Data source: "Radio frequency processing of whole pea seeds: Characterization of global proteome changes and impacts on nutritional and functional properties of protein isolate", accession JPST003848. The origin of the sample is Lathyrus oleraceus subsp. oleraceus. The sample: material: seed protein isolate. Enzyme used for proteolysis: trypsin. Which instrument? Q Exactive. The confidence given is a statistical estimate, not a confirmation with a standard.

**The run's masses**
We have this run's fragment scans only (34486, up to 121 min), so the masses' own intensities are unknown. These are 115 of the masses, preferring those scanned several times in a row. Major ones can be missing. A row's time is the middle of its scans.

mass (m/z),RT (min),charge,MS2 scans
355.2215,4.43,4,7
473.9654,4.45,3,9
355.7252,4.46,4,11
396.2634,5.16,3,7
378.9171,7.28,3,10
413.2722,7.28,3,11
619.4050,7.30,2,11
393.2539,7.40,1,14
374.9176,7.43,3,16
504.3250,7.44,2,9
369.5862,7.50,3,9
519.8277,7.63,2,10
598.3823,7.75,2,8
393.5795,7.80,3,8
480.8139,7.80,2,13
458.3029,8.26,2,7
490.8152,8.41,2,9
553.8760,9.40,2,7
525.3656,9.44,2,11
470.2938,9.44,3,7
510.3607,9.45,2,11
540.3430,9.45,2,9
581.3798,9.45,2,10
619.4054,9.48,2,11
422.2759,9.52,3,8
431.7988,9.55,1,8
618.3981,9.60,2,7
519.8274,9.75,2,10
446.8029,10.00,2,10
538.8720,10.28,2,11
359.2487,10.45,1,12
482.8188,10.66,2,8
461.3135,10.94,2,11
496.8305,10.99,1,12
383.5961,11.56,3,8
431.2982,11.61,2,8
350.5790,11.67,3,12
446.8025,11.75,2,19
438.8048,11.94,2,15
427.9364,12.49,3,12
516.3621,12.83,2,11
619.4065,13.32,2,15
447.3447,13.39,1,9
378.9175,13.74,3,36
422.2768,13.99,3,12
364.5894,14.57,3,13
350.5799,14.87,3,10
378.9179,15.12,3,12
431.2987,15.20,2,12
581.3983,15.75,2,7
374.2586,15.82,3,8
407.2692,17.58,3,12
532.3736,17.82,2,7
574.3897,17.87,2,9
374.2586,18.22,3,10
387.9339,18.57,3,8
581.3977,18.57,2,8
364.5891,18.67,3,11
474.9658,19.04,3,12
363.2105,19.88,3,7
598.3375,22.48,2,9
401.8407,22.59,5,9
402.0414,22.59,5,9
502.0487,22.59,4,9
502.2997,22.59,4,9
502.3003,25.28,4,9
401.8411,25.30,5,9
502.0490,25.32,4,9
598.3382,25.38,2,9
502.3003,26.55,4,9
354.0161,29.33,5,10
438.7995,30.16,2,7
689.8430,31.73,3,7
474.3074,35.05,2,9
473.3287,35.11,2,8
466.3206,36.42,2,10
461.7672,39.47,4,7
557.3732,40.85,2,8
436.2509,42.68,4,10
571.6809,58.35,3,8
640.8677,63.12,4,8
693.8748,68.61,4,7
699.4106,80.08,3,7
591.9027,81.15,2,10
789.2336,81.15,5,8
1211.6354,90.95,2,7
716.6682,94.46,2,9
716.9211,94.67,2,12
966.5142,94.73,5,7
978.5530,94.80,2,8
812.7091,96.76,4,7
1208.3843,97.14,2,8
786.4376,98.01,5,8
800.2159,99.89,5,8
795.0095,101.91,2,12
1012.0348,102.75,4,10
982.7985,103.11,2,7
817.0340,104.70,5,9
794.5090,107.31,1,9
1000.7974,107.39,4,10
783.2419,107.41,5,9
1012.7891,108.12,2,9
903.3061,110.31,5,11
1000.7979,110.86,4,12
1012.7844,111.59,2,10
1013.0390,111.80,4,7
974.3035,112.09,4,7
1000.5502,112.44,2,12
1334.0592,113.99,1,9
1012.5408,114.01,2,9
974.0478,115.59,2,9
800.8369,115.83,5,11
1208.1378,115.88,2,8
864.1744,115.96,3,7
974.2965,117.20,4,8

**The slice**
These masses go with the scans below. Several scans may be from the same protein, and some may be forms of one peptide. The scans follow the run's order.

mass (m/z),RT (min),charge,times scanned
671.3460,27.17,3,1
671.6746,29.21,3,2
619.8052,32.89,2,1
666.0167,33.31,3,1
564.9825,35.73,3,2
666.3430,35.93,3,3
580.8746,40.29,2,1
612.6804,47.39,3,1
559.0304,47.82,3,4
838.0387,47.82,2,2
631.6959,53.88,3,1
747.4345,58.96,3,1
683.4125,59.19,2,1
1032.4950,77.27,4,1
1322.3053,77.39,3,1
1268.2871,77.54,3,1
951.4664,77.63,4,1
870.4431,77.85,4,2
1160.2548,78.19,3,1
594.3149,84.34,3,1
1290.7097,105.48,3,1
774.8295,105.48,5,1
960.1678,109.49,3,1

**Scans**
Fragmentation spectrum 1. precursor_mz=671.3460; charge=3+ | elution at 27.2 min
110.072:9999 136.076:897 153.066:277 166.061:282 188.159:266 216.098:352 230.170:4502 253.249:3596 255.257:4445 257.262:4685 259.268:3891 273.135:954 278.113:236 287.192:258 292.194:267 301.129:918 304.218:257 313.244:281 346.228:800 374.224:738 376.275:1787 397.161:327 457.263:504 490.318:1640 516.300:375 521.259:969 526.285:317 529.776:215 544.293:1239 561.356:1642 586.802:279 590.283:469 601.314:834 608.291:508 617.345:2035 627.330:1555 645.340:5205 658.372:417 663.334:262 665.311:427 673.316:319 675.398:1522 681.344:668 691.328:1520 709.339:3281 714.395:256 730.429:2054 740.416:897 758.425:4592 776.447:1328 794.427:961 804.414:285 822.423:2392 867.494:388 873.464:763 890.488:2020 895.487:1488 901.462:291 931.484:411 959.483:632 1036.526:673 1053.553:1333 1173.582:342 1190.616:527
Peak identities: y1 +K(+229.16) (376.275) | y2 +N (490.318) | y3 +A (561.356) | y4 +N (675.398) | y5 +T (776.447) | y6 +N (890.488) | y7 +Y (1053.553) | y8 +H (1190.616) | b1 +(+229.16)-G (287.192) | b2 +S (374.224) | b3 +M(+15.99) (521.259) | b4 +S (608.291) | b5 +T (709.339) | b6 +I (822.423) | b7 +H (959.483) | y4-17 (658.372) | y6-17 (873.464) | y7-17 (1036.526) | y8-17 (1173.582) | y8-18^2 (586.802) | b3-64 (457.263) | b4-64 (544.293) | b4-18 (590.283) | b5-64 (645.340) | b5-18 (691.328) | b6-64 (758.425) | b6-18 (804.414) | b7-64 (895.487) | a2 (346.228) | a5 (681.344) | a6 (794.427) | a7 (931.484) | NT internal (216.098) | HY-28 internal (273.135) | YN internal (278.113) | HY internal (301.129) | Imm-H (110.072) | Imm-Y (136.076) | cleaved tag (230.170)
Peptide: (+229.16)-GSM(+15.99)STIHYNTNANK(+229.16) - firm, 99%
From: p54 protein (p54, O49927)

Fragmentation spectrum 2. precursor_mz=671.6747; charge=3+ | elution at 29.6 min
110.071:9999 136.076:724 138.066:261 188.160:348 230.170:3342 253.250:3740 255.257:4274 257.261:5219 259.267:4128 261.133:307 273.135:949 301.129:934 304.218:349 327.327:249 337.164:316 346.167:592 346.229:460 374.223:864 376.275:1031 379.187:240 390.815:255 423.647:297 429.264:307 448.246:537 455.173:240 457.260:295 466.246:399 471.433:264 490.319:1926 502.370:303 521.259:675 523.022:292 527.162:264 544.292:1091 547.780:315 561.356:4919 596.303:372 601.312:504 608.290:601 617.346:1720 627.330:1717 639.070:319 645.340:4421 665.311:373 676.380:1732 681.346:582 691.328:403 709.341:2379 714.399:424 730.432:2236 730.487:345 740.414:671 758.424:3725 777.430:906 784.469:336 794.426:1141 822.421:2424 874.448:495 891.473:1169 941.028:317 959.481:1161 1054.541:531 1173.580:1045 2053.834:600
Relative to scan 1, this peptide measures about 0.99 Da heavier. Shared peaks include scan 1's b3, b4, b5, b6, b7, y1, y2 and y3. Moved by the same mass: that scan's y4 to 676.380, y5 to 777.430, y6 to 891.473, y7 to 1054.541.
Peak identities: y1 +K(+229.16) (376.275) | y2 +N (490.319) | y3 +A (561.356) | y4 +N(+0.98) (676.380) | y5 +T (777.430) | y6 +N (891.473) | y7 +Y (1054.541) | y8^2 +H (596.303) | b2 +(+229.16)-GS (374.223) | b3 +M(+15.99) (521.259) | b4 +S (608.290) | b5 +T (709.341) | b6 +I (822.421) | b7 +H (959.481) | y6-17 (874.448) | y8-18 (1173.580) | b3-64 (457.260) | b4-64 (544.292) | b5-64 (645.340) | b5-18 (691.328) | b6-64 (758.424) | a2 (346.229) | a5 (681.346) | a6 (794.426) | HY-28 internal (273.135) | HY internal (301.129) | Imm-H (110.071) | Imm-Y (136.076) | cleaved tag (230.170)
Peptide: (+229.16)-GSM(+15.99)STIHYNTN(+0.98)ANK(+229.16) - firm, 99%
From: p54 protein (p54, O49927)

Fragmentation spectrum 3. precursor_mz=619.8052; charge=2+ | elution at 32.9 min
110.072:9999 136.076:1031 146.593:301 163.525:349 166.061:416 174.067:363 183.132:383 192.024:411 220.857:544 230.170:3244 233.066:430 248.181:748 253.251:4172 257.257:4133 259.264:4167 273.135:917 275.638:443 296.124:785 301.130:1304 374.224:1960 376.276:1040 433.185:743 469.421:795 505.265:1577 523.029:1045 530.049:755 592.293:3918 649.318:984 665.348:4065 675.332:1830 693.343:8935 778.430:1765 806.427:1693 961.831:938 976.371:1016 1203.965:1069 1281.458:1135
Peak identities: y2 +YN (296.124) | y3 +H (433.185) | b2 +(+229.16)-GS (374.224) | b3 +M (505.265) | b4 +S (592.293) | b5 +T (693.343) | b6 +I (806.427) | b5-18 (675.332) | a5 (665.348) | a6 (778.430) | HY-28 internal (273.135) | HY internal (301.130) | Imm-H (110.072) | Imm-Y (136.076) | cleaved tag (230.170)
Peptide: (+229.16)-GSMSTIHYN - firm, 99%
From: p54 protein (p54, O49927)

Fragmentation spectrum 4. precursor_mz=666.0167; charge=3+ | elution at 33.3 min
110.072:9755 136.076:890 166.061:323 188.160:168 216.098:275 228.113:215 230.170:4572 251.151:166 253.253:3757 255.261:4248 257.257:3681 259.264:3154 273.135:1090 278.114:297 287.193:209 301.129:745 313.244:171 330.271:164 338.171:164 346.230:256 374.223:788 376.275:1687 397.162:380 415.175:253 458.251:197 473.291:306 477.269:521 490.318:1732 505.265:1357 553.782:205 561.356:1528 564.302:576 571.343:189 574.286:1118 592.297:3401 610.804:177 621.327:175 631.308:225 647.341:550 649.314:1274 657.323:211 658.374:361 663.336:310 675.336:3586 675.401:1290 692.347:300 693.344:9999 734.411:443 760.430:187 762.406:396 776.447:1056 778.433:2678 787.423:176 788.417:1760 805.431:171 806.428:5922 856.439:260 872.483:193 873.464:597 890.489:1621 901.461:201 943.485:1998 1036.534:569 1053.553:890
Against scan 1, this peptide measures about 15.99 Da lighter. Shared peaks include that scan's b2, y1, y2, y3, y4, y5, y6 and y7. Shifted by that mass: scan 1's b3 to 505.265, b4 to 592.297, b5 to 693.344, b6 to 806.428, b7 to 943.485.
Peak identities: y1 +K(+229.16) (376.275) | y2 +N (490.318) | y3 +A (561.356) | y4 +N (675.401) | y5 +T (776.447) | y6 +N (890.489) | y7 +Y (1053.553) | b1 +(+229.16)-G (287.193) | b2 +S (374.223) | b3 +M (505.265) | b4 +S (592.297) | b5 +T (693.344) | b6 +I (806.428) | b7 +H (943.485) | b8^2 +Y (553.782) | b9^2 +N (610.804) | y2-17 (473.291) | y4-17 (658.374) | y6-18 (872.483) | y6-17 (873.464) | y7-17 (1036.534) | b4-18 (574.286) | b5-18 (675.336) | b6-18 (788.417) | a2 (346.230) | a3 (477.269) | a4 (564.302) | a6 (778.433) | NT internal (216.098) | IH internal (251.151) | HY-28 internal (273.135) | YN internal (278.114) | HY internal (301.129) | HYN internal (415.175) | Imm-H (110.072) | Imm-Y (136.076) | cleaved tag (230.170)
Peptide: (+229.16)-GSMSTIHYNTNANK(+229.16) - firm, 99%
From: p54 protein (p54, O49927)

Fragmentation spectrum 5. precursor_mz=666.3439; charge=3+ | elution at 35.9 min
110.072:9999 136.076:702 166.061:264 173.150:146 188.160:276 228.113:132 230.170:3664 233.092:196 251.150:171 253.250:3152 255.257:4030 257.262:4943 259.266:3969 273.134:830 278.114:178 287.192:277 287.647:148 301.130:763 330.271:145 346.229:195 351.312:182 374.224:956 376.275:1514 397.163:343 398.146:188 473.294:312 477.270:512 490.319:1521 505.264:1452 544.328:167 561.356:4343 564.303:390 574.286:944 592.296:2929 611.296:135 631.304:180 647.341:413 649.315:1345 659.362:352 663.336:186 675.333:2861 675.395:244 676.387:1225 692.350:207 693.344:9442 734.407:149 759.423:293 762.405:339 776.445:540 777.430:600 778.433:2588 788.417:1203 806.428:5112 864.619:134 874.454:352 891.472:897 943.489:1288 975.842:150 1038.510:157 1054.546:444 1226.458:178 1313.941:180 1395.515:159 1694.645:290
Relative to scan 4, this peptide measures about 0.98 Da heavier. Shared peaks include scan 4's b3, b4, b5, b6, b7, y1, y2 and y3. Shifted by that mass: that scan's y4 to 676.387, y5 to 777.430, y6 to 891.472, y7 to 1054.546.
Peak identities: y1 +K(+229.16) (376.275) | y2 +N (490.319) | y3 +A (561.356) | y4 +N(+0.98) (676.387) | y5 +T (777.430) | y6 +N (891.472) | y7 +Y (1054.546) | b1 +(+229.16)-G (287.192) | b2 +S (374.224) | b3 +M (505.264) | b4 +S (592.296) | b5 +T (693.344) | b6 +I (806.428) | b7 +H (943.489) | y2-17 (473.294) | y3-17 (544.328) | y4-17 (659.362) | y5-18 (759.423) | y6-17 (874.454) | b4-18 (574.286) | b5-18 (675.333) | b6-18 (788.417) | a2 (346.229) | a3 (477.270) | a4 (564.303) | a6 (778.433) | IH internal (251.150) | HY-28 internal (273.134) | YN internal (278.114) | HY internal (301.130) | Imm-H (110.072) | Imm-Y (136.076) | cleaved tag (230.170)
Peptide: (+229.16)-GSMSTIHYNTN(+0.98)ANK(+229.16) - good, 90% / (+229.16)-GSMSTIHYN(+0.98)TNANK(+229.16) - speculative, 5%
The fragments leave the site open.
From: p54 protein (p54, O49927)

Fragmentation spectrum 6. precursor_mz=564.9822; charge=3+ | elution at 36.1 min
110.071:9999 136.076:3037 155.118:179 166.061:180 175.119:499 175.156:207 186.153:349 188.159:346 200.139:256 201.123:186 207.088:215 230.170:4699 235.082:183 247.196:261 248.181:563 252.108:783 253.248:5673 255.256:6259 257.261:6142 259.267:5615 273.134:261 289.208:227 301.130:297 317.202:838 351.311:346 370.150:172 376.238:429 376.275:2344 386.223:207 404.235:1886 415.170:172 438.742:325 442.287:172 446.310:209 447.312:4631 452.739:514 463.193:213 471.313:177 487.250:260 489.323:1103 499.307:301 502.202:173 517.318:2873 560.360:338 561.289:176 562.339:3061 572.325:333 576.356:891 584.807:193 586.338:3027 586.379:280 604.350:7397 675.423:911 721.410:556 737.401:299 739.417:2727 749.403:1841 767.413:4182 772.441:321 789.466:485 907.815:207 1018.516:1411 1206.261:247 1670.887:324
Peak identities: y1 +K(+229.16) (376.275) | y2 +A (447.312) | y3 +N(+0.98) (562.339) | y4 +I (675.423) | y5 +N (789.466) | b1 +(+229.16)-S (317.202) | b2 +S (404.235) | b3 +I (517.318) | b4 +S (604.350) | b5 +Y (767.413) | b6^2 +H (452.739) | b7 +N (1018.516) | y5-17 (772.441) | b2-18 (386.223) | b3-18 (499.307) | b4-18 (586.338) | b5-18 (749.403) | a1 (289.208) | a2 (376.238) | a3 (489.323) | a4 (576.356) | a5 (739.417) | SI internal (201.123) | HN internal (252.108) | YH-28 internal (273.134) | YH internal (301.130) | YHN internal (415.170) | SYHN internal (502.202) | Imm-H (110.071) | Imm-Y (136.076) | cleaved tag (230.170)
Peptide: (+229.16)-SSISYHNIN(+0.98)AK(+229.16) - firm, 99%
From: p54 protein (p54, O49927)

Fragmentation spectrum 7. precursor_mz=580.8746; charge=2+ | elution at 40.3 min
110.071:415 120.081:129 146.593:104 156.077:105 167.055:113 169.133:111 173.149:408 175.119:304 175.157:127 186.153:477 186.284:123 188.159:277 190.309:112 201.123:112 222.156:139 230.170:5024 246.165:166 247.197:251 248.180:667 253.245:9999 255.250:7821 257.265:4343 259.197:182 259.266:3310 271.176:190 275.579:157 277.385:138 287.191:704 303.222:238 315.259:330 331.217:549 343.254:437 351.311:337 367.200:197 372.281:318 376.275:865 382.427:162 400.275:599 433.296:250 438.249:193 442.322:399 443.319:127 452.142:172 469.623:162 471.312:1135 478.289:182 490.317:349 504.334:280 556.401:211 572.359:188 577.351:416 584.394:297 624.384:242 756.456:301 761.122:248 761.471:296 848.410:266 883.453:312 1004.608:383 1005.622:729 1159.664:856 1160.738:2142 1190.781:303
Peak identities: y1 +K(+229.16) (376.275) | y2 +N (490.317) | y3 +S (577.351) | y5 +AI (761.471) | b1 +(+229.16)-G (287.191) | b2 +L (400.275) | b3 +A (471.312) | b4 +I (584.394) | a1 (259.197) | a2 (372.281) | a3 (443.319) | a4 (556.401) | precursor-17^2 (572.359) | precursor (1160.738) | cleaved tag (230.170)
Peptide: (+229.16)-GLAISNK(+229.16) - fair, 75%
From: Protein pleiotropic regulator prl2 (KIW84_014293, A0A9D5BMT7), if the peptide is right

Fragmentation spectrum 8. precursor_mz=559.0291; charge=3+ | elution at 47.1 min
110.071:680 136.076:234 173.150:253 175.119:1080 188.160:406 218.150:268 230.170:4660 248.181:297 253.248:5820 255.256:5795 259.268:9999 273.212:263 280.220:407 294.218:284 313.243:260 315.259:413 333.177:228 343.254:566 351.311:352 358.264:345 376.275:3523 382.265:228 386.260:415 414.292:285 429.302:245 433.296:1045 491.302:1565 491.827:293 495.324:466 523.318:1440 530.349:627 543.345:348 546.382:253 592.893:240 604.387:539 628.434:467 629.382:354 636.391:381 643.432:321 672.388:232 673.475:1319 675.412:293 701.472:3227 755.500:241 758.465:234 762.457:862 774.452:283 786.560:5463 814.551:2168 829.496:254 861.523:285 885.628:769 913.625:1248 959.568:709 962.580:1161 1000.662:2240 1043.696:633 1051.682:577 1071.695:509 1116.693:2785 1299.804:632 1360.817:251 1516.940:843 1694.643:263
Peak identities: y1 +K(+229.16) (376.275) | y2 +D (491.302) | y3 +L (604.387) | y5 +SA (762.457) | y6 +V (861.523) | b1^2 +(+229.16)-K(+229.16) (294.218) | b2 +N (701.472) | b3 +I (814.551) | b4 +V (913.625) | b5 +S (1000.662) | b6 +A (1071.695) | b7^2 +L (592.893) | b8 +D (1299.804) | y1-18 (358.264) | b5-18^2 (491.827) | a2 (673.475) | a3 (786.560) | a4 (885.628) | a6 (1043.696) | cleaved tag (230.170)
Peptide: (+229.16)-K(+229.16)NIVSALDK(+229.16) - firm, 99%
From: p54 protein (p54, O49927)

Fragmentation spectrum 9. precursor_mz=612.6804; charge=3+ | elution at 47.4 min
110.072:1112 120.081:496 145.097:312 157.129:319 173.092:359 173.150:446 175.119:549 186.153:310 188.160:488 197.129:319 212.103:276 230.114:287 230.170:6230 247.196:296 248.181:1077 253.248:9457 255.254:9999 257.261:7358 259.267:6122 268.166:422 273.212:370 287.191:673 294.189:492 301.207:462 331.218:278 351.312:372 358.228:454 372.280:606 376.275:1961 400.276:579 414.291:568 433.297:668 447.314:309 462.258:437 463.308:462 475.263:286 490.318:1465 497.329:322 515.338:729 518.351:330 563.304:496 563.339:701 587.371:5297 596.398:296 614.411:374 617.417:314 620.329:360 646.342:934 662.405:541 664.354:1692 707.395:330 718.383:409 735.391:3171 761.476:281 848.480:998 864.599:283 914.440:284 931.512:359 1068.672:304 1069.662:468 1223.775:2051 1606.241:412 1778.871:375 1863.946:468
Peak identities: y1 +K(+229.16) (376.275) | y2 +G (433.297) | y3 +G (490.318) | y4 +P (587.371) | y4^2 (294.189) | b1 +(+229.16)-T (331.218) | b2 +M (462.258) | b3 +T (563.304) | b4 +T (664.354) | b5 +A (735.391) | b6 +L (848.480) | b4-18 (646.342) | b7-18 (931.512) | a5 (707.395) | PGG internal (212.103) | cleaved tag (230.170)
Peptide: (+229.16)-TMTTALTATQPGGK(+229.16) - firm, 99%
From: Enoyl reductase (ER) domain-containing protein (KIW84_013055, A0A9D5BJB5)

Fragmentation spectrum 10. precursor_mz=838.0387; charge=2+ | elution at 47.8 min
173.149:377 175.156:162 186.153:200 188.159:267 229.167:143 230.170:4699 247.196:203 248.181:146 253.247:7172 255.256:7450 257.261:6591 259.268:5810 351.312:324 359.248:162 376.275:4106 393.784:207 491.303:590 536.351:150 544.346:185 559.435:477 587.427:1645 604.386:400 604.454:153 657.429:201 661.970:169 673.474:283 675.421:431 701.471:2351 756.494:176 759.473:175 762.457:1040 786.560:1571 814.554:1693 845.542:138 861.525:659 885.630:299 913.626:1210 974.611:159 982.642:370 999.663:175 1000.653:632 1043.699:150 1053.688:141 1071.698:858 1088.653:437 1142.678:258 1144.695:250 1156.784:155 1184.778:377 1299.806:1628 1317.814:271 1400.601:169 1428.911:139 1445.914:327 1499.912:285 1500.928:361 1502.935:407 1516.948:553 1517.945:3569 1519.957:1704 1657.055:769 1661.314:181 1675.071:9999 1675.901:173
Same neutral mass as scan 8, at another charge. The peaks in common include scan 8's b5, b6, b8, y1, y2, y3, y5 and y6.
Peak identities: y1 +K(+229.16) (376.275) | y2 +D (491.303) | y3 +L (604.386) | y4 +A (675.421) | y5 +S (762.457) | y6 +V (861.525) | y7 +I (974.611) | y8 +N (1088.653) | b1 +(+229.16)-K(+229.16) (587.427) | b2 +N (701.471) | b3 +I (814.554) | b4 +V (913.626) | b5 +S (1000.653) | b6 +A (1071.698) | b6^2 (536.351) | b7 +L (1184.778) | b8 +D (1299.806) | y1-17 (359.248) | b5-18 (982.642) | b6-18 (1053.688) | a1 (559.435) | a2 (673.474) | a3 (786.560) | a4 (885.630) | a6 (1043.699) | a7 (1156.784) | precursor (1675.071) | cleaved tag (230.170)
Peptide: (+229.16)-K(+229.16)NIVSALDK(+229.16) - firm, 99%
From: p54 protein (p54, O49927)

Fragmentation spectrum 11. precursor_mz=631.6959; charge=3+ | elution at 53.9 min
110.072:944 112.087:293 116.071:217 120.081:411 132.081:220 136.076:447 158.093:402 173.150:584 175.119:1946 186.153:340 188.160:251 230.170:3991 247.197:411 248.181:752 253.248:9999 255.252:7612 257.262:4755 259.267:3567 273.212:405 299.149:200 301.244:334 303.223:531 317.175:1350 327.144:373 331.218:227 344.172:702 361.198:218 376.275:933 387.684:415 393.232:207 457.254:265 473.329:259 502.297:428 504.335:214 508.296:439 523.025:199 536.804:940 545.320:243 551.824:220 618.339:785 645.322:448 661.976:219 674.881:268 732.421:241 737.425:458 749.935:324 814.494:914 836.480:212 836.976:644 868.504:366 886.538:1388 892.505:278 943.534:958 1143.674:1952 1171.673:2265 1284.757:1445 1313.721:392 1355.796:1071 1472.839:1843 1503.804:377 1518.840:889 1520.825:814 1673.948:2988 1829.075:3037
Peak identities: y1 +R (175.119) | y2 +W (361.198) | y4 +AL (545.320) | y7 +GVI (814.494) | y8 +E (943.534) | b1 +(+229.16)-T (331.218) | b7^2 (618.339) | b8^2 +I (674.881) | y1-17 (158.093) | y2-17 (344.172) | y3-17 (457.254) | b4-64 (886.538) | b7-64 (1171.673) | b8-64 (1284.757) | b9-64 (1355.796) | a1 (303.223) | Imm-R-17 (112.087) | cleaved tag (230.170)
Peptide: (+229.16)-TM(+15.99)K(+229.16)DEGVIALWR - good, 90%
From: ADP/ATP translocase (KIW84_073782, A0A9D4ZZ34)

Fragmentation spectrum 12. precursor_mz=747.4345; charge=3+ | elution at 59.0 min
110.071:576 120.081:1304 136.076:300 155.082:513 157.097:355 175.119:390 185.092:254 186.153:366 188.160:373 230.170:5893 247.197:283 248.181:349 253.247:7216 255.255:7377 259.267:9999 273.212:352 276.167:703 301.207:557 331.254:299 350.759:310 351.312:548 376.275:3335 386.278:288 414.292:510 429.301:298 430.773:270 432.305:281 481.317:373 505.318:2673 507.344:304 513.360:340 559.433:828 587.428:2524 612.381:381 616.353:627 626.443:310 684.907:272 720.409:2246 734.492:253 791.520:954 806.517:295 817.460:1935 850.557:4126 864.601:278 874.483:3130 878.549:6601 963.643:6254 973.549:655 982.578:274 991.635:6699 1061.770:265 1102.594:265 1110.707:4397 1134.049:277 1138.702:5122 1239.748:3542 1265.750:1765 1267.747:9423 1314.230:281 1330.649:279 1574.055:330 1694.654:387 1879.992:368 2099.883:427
Peak identities: y1 +K(+229.16) (376.275) | y2 +E (505.318) | y4 +SQ (720.409) | y5 +P (817.460) | y6 +G (874.483) | y7 +V (973.549) | y8 +E (1102.594) | b1 +(+229.16)-K(+229.16) (587.428) | b2 +F (734.492) | b3 +G (791.520) | b4 +S (878.549) | b5 +L (991.635) | b6 +F (1138.702) | b7 +E (1267.747) | y3-17 (616.353) | b4-18^2 (430.773) | a1 (559.433) | a4 (850.557) | a5 (963.643) | a6 (1110.707) | a7 (1239.748) | GP internal (155.082) | VG internal (157.097) | PS internal (185.092) | Imm-F (120.081) | cleaved tag (230.170)
Peptide: (+229.16)-K(+229.16)FGSLFEVGPSQEK(+229.16) - firm, 99%
From: p54 protein (p54, O49927)

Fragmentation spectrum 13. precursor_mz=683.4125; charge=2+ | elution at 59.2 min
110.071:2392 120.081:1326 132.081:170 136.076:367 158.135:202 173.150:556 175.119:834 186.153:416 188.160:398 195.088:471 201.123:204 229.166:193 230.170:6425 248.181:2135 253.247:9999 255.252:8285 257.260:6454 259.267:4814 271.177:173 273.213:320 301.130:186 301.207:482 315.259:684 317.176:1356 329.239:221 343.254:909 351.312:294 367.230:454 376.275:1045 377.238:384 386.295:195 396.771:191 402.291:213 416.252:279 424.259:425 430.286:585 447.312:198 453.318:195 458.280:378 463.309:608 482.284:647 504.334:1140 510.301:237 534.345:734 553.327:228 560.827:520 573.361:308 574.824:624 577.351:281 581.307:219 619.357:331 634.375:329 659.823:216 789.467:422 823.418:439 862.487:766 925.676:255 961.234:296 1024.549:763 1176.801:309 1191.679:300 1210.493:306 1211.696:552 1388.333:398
Peak identities: y1 +K(+229.16) (376.275) | y2 +A (447.312) | y3 +G (504.334) | y4 +D (619.357) | y6 +GL (789.467) | b1 +(+229.16)-L (343.254) | b2 +S (430.286) | b3 +F (577.351) | b4 +G (634.375) | b6 +LD (862.487) | a1 (315.259) | a2 (402.291) | Imm-F (120.081) | cleaved tag (230.170)
Peptide: (+229.16)-LSFGLDGAK(+229.16) - good, 90%
From: Coatomer subunit gamma (KIW84_074296, A0A9D4ZWN5)

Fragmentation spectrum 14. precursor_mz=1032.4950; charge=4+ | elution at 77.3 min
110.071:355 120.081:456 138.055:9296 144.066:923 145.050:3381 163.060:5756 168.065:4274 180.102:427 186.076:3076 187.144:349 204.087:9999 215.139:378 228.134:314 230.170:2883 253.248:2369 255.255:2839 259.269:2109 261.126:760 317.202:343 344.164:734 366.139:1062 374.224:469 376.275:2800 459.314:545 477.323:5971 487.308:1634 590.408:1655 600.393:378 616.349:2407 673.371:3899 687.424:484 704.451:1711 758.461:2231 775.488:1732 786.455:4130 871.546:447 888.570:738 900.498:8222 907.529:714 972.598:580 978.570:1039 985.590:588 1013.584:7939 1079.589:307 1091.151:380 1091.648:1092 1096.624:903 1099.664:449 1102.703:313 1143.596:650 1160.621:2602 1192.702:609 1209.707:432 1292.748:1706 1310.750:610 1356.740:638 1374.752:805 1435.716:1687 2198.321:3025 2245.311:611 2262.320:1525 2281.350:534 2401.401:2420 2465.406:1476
Peak identities: y1 +K(+229.16) (376.275) | y2 +T (477.323) | y3 +I (590.408) | y4 +N (704.451) | y5 +A (775.488) | y6 +L (888.570) | y8 +LT (1102.703) | b1 +(+229.16)-S (317.202) | b2 +G (374.224) | b3 +L (487.308) | b4 +E (616.349) | b5 +G (673.371) | b6 +L (786.455) | b7 +N (900.498) | b8 +L (1013.584) | b9 +M(+15.99) (1160.621) | b11 +LT (1374.752) | y4-17 (687.424) | y5-17 (758.461) | y6-17 (871.546) | y7-17 (972.598) | b9-64 (1096.624) | b9-17 (1143.596) | b10-64 (1209.707) | b11-64 (1310.750) | b11-18 (1356.740) | a3 (459.314) | a8 (985.590) | ox HexNAc fragment (138.055) | ox HexNAc fragment (144.066) | ox HexNAc-2H2O (168.065) | ox HexNAc-H2O (186.076) | ox HexNAc (204.087) | ox HexHexNAc (366.139) | Y0 (2262.320) | Y1 (2465.406) | LT-28 internal (187.144) | LT internal (215.139) | LN internal (228.134) | LM(+15.99) internal (261.126) | cleaved tag (230.170)
Peptide: (+229.16)-SGLEGLNLM(+15.99)LTLAN(+1864.63)ITK(+229.16) - good, 90%
From: p54 protein (p54, O49927)

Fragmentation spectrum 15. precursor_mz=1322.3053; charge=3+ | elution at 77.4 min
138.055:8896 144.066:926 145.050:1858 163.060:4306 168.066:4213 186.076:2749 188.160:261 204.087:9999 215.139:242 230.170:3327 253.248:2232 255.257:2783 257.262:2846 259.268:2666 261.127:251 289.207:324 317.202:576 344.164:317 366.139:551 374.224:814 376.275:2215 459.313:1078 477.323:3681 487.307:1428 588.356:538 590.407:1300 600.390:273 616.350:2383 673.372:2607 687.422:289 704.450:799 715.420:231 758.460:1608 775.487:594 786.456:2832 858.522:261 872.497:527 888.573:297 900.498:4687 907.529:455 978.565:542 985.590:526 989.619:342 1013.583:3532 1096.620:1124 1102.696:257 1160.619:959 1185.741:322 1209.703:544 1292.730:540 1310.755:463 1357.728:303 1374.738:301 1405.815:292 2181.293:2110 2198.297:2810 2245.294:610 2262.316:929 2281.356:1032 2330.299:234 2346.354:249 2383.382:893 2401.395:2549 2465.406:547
Peak identities: y1 +K(+229.16) (376.275) | y2 +T (477.323) | y3 +I (590.407) | y4 +N (704.450) | y5 +A (775.487) | y6 +L (888.573) | y7 +T (989.619) | y8 +L (1102.696) | b1 +(+229.16)-S (317.202) | b2 +G (374.224) | b3 +L (487.307) | b4 +E (616.350) | b5 +G (673.372) | b6 +L (786.456) | b7 +N (900.498) | b8 +L (1013.583) | b9 +M(+15.99) (1160.619) | b11 +LT (1374.738) | y4-17 (687.422) | y5-17 (758.460) | y9-64 (1185.741) | b9-64 (1096.620) | b10-64 (1209.703) | b11-64 (1310.755) | b11-17 (1357.728) | a1 (289.207) | a3 (459.313) | a4 (588.356) | a8 (985.590) | ox HexNAc fragment (138.055) | ox HexNAc fragment (144.066) | ox HexNAc-2H2O (168.066) | ox HexNAc-H2O (186.076) | ox HexNAc (204.087) | ox HexHexNAc (366.139) | Y0 (2262.316) | Y1 (2465.406) | LT internal (215.139) | LM(+15.99) internal (261.127) | cleaved tag (230.170)
Peptide: (+229.16)-SGLEGLNLM(+15.99)LTLAN(+1702.58)ITK(+229.16) - good, 90%
From: p54 protein (p54, O49927)

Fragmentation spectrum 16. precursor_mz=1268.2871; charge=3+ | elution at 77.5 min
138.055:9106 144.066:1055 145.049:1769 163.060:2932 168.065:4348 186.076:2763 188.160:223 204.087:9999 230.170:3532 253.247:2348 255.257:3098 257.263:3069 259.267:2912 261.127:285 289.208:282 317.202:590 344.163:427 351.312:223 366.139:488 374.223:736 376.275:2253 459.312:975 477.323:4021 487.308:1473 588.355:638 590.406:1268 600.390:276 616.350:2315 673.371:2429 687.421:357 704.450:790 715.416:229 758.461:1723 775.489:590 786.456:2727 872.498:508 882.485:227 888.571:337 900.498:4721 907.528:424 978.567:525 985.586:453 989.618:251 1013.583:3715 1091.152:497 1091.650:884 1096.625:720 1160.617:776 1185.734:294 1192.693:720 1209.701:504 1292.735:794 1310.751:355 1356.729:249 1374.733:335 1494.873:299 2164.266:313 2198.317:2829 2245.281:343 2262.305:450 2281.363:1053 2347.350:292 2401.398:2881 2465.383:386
Peak identities: y1 +K(+229.16) (376.275) | y2 +T (477.323) | y3 +I (590.406) | y4 +N (704.450) | y5 +A (775.489) | y6 +L (888.571) | y7 +T (989.618) | b1 +(+229.16)-S (317.202) | b2 +G (374.223) | b3 +L (487.308) | b4 +E (616.350) | b5 +G (673.371) | b6 +L (786.456) | b7 +N (900.498) | b8 +L (1013.583) | b9 +M(+15.99) (1160.617) | y4-17 (687.421) | y5-17 (758.461) | y9-64 (1185.734) | b7-18 (882.485) | b9-64 (1096.625) | b10-64 (1209.701) | b11-64 (1310.751) | b11-18 (1356.729) | b13-64 (1494.873) | a1 (289.208) | a3 (459.312) | a4 (588.355) | a7 (872.498) | a8 (985.586) | ox HexNAc fragment (138.055) | ox HexNAc fragment (144.066) | ox HexNAc-2H2O (168.065) | ox HexNAc-H2O (186.076) | ox HexNAc (204.087) | ox HexHexNAc (366.139) | Y0 (2262.305) | Y1 (2465.383) | LM(+15.99) internal (261.127) | cleaved tag (230.170)
Peptide: (+229.16)-SGLEGLNLM(+15.99)LTLAN(+1540.53)ITK(+229.16) - good, 90%
From: p54 protein (p54, O49927)

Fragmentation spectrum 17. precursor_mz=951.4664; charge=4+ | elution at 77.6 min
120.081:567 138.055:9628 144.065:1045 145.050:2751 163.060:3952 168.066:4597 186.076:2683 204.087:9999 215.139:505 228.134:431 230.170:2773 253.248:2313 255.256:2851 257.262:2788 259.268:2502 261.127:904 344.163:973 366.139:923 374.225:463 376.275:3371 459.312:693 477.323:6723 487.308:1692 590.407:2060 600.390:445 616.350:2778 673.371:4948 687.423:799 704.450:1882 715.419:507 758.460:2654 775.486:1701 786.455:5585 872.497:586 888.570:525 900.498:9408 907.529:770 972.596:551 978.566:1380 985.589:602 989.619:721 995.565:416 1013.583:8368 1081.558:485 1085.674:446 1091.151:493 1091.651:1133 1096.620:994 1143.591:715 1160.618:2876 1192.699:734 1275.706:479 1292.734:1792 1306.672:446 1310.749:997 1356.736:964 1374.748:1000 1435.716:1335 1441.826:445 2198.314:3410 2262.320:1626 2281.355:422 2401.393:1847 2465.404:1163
Peak identities: y1 +K(+229.16) (376.275) | y2 +T (477.323) | y3 +I (590.407) | y4 +N (704.450) | y5 +A (775.486) | y6 +L (888.570) | y7 +T (989.619) | b2 +(+229.16)-SG (374.225) | b3 +L (487.308) | b4 +E (616.350) | b5 +G (673.371) | b6 +L (786.455) | b7 +N (900.498) | b8 +L (1013.583) | b9 +M(+15.99) (1160.618) | b11 +LT (1374.748) | y4-17 (687.423) | y5-17 (758.460) | y7-17 (972.596) | y8-17 (1085.674) | b8-18 (995.565) | b9-64 (1096.620) | b9-17 (1143.591) | b11-64 (1310.749) | b11-18 (1356.736) | a3 (459.312) | a7 (872.497) | a8 (985.589) | ox HexNAc fragment (138.055) | ox HexNAc fragment (144.065) | ox HexNAc-2H2O (168.066) | ox HexNAc-H2O (186.076) | ox HexNAc (204.087) | ox HexHexNAc (366.139) | Y0 (2262.320) | Y1 (2465.404) | LT internal (215.139) | LN internal (228.134) | LM(+15.99) internal (261.127) | cleaved tag (230.170)
Peptide: (+229.16)-SGLEGLNLM(+15.99)LTLAN(+1540.53)ITK(+229.16) - good, 90%
From: p54 protein (p54, O49927)

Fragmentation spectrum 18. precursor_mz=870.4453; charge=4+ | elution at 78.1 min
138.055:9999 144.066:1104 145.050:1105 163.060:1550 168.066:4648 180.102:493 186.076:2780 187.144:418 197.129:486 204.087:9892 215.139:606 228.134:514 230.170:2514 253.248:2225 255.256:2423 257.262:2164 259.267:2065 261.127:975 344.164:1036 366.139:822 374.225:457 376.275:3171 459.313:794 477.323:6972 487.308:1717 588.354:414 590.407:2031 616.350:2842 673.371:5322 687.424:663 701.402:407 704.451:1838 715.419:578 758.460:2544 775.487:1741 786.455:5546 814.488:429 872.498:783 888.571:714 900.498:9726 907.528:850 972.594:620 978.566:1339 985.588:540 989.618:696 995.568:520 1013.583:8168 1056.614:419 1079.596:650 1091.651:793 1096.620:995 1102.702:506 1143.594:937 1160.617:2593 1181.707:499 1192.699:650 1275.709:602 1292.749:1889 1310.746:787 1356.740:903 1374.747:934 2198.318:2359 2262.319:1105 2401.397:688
Peak identities: -
Peptide: no peptide assigned

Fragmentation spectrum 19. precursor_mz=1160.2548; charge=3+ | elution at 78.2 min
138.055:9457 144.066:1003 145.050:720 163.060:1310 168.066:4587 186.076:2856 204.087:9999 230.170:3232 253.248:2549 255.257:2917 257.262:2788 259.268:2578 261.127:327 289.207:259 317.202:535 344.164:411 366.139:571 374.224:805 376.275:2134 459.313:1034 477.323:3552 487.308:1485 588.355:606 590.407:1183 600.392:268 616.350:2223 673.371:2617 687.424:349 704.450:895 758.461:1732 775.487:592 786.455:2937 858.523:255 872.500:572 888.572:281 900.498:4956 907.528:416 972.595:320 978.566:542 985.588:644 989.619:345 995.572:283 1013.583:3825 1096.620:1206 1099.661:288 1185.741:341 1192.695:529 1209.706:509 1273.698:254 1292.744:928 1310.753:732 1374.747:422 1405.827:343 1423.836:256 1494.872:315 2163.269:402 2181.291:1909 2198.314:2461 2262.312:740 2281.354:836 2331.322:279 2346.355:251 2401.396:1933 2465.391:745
Peak identities: y1 +K(+229.16) (376.275) | y2 +T (477.323) | y3 +I (590.407) | y4 +N (704.450) | y5 +A (775.487) | y6 +L (888.572) | y7 +T (989.619) | b1 +(+229.16)-S (317.202) | b2 +G (374.224) | b3 +L (487.308) | b4 +E (616.350) | b5 +G (673.371) | b6 +L (786.455) | b7 +N (900.498) | b8 +L (1013.583) | b10 +M(+15.99)L (1273.698) | b11 +T (1374.747) | y4-17 (687.424) | y5-17 (758.461) | y7-17 (972.595) | y9-64 (1185.741) | b8-18 (995.572) | b9-64 (1096.620) | b10-64 (1209.706) | b11-64 (1310.753) | b12-64 (1423.836) | b13-64 (1494.872) | a1 (289.207) | a3 (459.313) | a4 (588.355) | a7 (872.500) | a8 (985.588) | ox HexNAc fragment (138.055) | ox HexNAc fragment (144.066) | ox HexNAc-2H2O (168.066) | ox HexNAc-H2O (186.076) | ox HexNAc (204.087) | ox HexHexNAc (366.139) | Y0 (2262.312) | Y1 (2465.391) | LM(+15.99) internal (261.127) | cleaved tag (230.170)
Peptide: (+229.16)-SGLEGLNLM(+15.99)LTLAN(+1216.42)ITK(+229.16) - good, 90%
From: p54 protein (p54, O49927)

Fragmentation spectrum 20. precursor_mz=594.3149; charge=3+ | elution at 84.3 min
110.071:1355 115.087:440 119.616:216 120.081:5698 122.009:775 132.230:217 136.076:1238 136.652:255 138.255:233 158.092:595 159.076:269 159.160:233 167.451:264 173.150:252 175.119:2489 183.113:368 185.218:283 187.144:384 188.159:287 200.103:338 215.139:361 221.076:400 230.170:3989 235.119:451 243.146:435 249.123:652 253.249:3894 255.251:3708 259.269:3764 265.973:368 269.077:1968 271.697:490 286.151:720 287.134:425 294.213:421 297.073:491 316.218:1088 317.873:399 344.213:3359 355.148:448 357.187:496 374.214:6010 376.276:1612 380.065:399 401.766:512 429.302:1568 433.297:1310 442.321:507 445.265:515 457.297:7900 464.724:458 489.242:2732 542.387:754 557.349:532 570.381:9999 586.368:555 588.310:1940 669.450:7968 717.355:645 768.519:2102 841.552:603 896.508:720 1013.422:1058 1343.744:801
Peak identities: y1 +R (175.119) | y3 +AQ (374.214) | y4 +N[+0.9840] (489.242) | y5 +V (588.310) | y6 +E (717.355) | y8 +C[+45.9877]F (1013.422) | b1 +[+229.1629]-N (344.213) | b2 +L (457.297) | b3 +I (570.381) | b4 +V (669.450) | b5 +V (768.519) | y1-17 (158.092) | y2-17 (286.151) | y3-17 (357.187) | a1 (316.218) | a2 (429.302) | a3 (542.387) | AQ internal (200.103) | C[+45.9877]F-28 internal (269.077) | C[+45.9877]F internal (297.073) | Imm-F (120.081) | cleaved tag (230.170)
Peptide: [+229.1629]-NLIVVC[+45.9877]FEVN[+0.9840]AQR - good, 90%
From: p54 protein (p54, O49927)

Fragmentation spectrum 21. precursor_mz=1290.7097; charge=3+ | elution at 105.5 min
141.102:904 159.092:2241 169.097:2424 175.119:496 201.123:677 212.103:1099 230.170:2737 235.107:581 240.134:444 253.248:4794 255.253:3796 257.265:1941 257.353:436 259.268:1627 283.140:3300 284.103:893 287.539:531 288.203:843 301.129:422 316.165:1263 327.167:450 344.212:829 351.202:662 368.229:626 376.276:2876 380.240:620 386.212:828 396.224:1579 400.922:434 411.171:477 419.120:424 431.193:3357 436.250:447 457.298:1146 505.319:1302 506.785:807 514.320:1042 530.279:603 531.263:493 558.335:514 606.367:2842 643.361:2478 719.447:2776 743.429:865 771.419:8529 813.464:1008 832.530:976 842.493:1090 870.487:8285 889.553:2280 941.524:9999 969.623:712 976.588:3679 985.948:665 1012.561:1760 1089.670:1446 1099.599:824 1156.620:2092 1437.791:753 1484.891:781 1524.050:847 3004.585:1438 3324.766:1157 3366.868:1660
Peak identities: y1 +K(+229.16) (376.276) | y2 +E (505.319) | y3 +T (606.367) | y4 +I (719.447) | y5 +I (832.530) | y6 +G (889.553) | y7 +S (976.588) | y8 +I (1089.670) | y12 (1484.891) | b2 +(+229.16)-GG (344.212) | b3 +L (457.298) | b4 +G (514.320) | b5 +E (643.361) | b6 +Q (771.419) | b7 +V (870.487) | b8 +A (941.524) | b9 +A (1012.561) | b10 +S (1099.599) | b11 +G (1156.620) | b14-18 (1437.791) | a6 (743.429) | a7 (842.493) | PA-28 internal (141.102) | PA internal (169.097) | IS internal (201.123) | NP internal (212.103) | NPA internal (283.140) | WN internal (301.129) | PAF internal (316.165) | PANL internal (396.224) | PAFD internal (431.193) | Imm-W (159.092) | cleaved tag (230.170)
Peptide: (+229.16)-GGLGEQVAASGISVWNPAFDVTPANLISGIITEK(+229.16) - firm, 99%
From: Methylthioribose-1-phosphate isomerase (KIW84_013725, A0A9D5BKZ2)

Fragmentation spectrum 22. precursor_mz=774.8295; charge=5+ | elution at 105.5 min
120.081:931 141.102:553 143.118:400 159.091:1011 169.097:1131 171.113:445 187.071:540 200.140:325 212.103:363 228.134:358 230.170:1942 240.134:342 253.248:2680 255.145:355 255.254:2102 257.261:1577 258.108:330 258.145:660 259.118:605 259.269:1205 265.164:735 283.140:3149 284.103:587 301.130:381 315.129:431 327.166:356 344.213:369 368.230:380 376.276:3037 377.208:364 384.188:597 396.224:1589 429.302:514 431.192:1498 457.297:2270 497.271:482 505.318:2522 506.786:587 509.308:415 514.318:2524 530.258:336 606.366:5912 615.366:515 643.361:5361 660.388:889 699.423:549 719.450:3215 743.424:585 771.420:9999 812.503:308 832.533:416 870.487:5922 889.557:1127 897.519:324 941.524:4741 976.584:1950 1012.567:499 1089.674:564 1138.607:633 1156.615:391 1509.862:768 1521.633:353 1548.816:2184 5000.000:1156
The same neutral mass as scan 21, in a different charge state and at about the same time. Recurring here: scan 21's y1, y2, y3, y4, y5, y6, y7 and y8.
Peak identities: y1 +K(+229.16) (376.276) | y2 +E (505.318) | y3 +T (606.366) | y4 +I (719.450) | y5 +I (832.533) | y6 +G (889.557) | y7 +S (976.584) | y8 +I (1089.674) | b2 +(+229.16)-GG (344.213) | b3 +L (457.297) | b4 +G (514.318) | b5 +E (643.361) | b6 +Q (771.420) | b7 +V (870.487) | b8 +A (941.524) | b9 +A (1012.567) | b11 +SG (1156.615) | b11-18 (1138.607) | a3 (429.302) | a5 (615.366) | a6 (743.424) | PA-28 internal (141.102) | GL-28 internal (143.118) | PA internal (169.097) | GL internal (171.113) | GE internal (187.071) | QV-28 internal (200.140) | NP internal (212.103) | QV internal (228.134) | SGI-18 internal (240.134) | EQ internal (258.108) | SGI internal (258.145) | NPA internal (283.140) | WN internal (301.130) | GEQ internal (315.129) | TPAN internal (384.188) | PANL internal (396.224) | PAFD internal (431.192) | PANLI internal (509.308) | PAFDV internal (530.258) | Imm-F (120.081) | Imm-W (159.091) | cleaved tag (230.170)
Peptide: (+229.16)-GGLGEQVAASGISVWNPAFDVTPANLISGIITEK(+229.16) - firm, 99%
From: Methylthioribose-1-phosphate isomerase (KIW84_013725, A0A9D5BKZ2)

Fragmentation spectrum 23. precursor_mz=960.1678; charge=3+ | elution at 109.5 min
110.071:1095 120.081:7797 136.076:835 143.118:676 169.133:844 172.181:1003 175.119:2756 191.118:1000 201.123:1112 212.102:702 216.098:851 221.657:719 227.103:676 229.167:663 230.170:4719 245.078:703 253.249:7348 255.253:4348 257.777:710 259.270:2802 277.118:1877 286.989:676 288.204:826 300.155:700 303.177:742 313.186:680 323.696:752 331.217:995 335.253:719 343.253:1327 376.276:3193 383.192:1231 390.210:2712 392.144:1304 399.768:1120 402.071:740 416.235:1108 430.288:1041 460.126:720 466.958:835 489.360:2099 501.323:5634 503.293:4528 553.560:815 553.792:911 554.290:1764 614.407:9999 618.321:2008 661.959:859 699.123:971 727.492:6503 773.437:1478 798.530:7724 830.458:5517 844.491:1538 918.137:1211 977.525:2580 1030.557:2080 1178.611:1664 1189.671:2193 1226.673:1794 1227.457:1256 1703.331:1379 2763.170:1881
Peak identities: y1 +R (175.119) | y2 +Q (303.177) | y3 +S (390.210) | y4 +I (503.293) | y5 +D (618.321) | y7 +LL (844.491) | y9 +GE (1030.557) | y11 +PV (1226.673) | b1 +[+229.1629]-T (331.217) | b2 +V (430.288) | b3 +A (501.323) | b4 +L (614.407) | b5 +L (727.492) | b6 +A (798.530) | b9 +FED (1189.671) | IS internal (201.123) | SQ internal (216.098) | ED internal (245.078) | FE internal (277.118) | GEL internal (300.155) | PVGE internal (383.192) | FED internal (392.144) | Imm-F (120.081) | cleaved tag (230.170)
Peptide: [+229.1629]-TVALLAFEDISNC[+45.9877]PVGELLDISQR - good, 90%
From: Glucose-induced degradation complex subunit (KIW84_015492, A0A9D5BQH2)

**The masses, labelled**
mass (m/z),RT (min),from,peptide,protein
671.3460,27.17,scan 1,(+229.16)-GSM(+15.99)STIHYNTNANK(+229.16),p54
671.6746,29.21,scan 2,(+229.16)-GSM(+15.99)STIHYNTN(+0.98)ANK(+229.16),p54
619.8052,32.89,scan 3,(+229.16)-GSMSTIHYN,p54
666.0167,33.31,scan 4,(+229.16)-GSMSTIHYNTNANK(+229.16),p54
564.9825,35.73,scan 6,(+229.16)-SSISYHNIN(+0.98)AK(+229.16),p54
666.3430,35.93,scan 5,(+229.16)-GSMSTIHYNTN(+0.98)ANK(+229.16) (site uncertain),p54
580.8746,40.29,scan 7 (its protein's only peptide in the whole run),(+229.16)-GLAISNK(+229.16) (uncertain),"Protein pleiotropic regulator prl2 (A0A9D5BMT7), if the peptide is right (rests on one peptide)"
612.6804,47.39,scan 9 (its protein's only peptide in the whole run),(+229.16)-TMTTALTATQPGGK(+229.16),Enoyl reductase (ER) domain-containing protein (A0A9D5BJB5) (rests on one peptide)
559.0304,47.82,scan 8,(+229.16)-K(+229.16)NIVSALDK(+229.16),p54
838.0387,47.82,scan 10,(+229.16)-K(+229.16)NIVSALDK(+229.16),p54
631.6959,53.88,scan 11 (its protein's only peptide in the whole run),(+229.16)-TM(+15.99)K(+229.16)DEGVIALWR,ADP/ATP translocase (A0A9D4ZZ34) (rests on one peptide)
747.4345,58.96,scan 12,(+229.16)-K(+229.16)FGSLFEVGPSQEK(+229.16),p54
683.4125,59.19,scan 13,(+229.16)-LSFGLDGAK(+229.16),Coatomer subunit gamma (A0A9D4ZWN5)
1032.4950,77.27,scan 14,(+229.16)-SGLEGLNLM(+15.99)LTLAN(+1864.63)ITK(+229.16),p54
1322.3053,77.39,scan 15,(+229.16)-SGLEGLNLM(+15.99)LTLAN(+1702.58)ITK(+229.16),p54
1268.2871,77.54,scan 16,(+229.16)-SGLEGLNLM(+15.99)LTLAN(+1540.53)ITK(+229.16),p54
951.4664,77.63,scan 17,(+229.16)-SGLEGLNLM(+15.99)LTLAN(+1540.53)ITK(+229.16),p54
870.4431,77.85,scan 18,unassigned,-
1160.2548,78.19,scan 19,(+229.16)-SGLEGLNLM(+15.99)LTLAN(+1216.42)ITK(+229.16),p54
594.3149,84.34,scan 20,[+229.1629]-NLIVVC[+45.9877]FEVN[+0.9840]AQR,p54
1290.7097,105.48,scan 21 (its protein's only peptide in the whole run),(+229.16)-GGLGEQVAASGISVWNPAFDVTPANLISGIITEK(+229.16),Methylthioribose-1-phosphate isomerase (A0A9D5BKZ2) (rests on one peptide)
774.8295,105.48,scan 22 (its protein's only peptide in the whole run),(+229.16)-GGLGEQVAASGISVWNPAFDVTPANLISGIITEK(+229.16),Methylthioribose-1-phosphate isomerase (A0A9D5BKZ2) (rests on one peptide)
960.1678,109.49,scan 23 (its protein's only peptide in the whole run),[+229.1629]-TVALLAFEDISNC[+45.9877]PVGELLDISQR,Glucose-induced degradation complex subunit (A0A9D5BQH2) (rests on one peptide)

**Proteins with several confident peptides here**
- Scans 1, 2, 3, 4, 5, 6, 8, 10, 12, 14, 15, 16, 17, 19 and 20: 7 peptides of p54 protein (p54, O49927). These scans cover residues 303-347, 377-387, 411-423 and 433-441 of its 483 residues.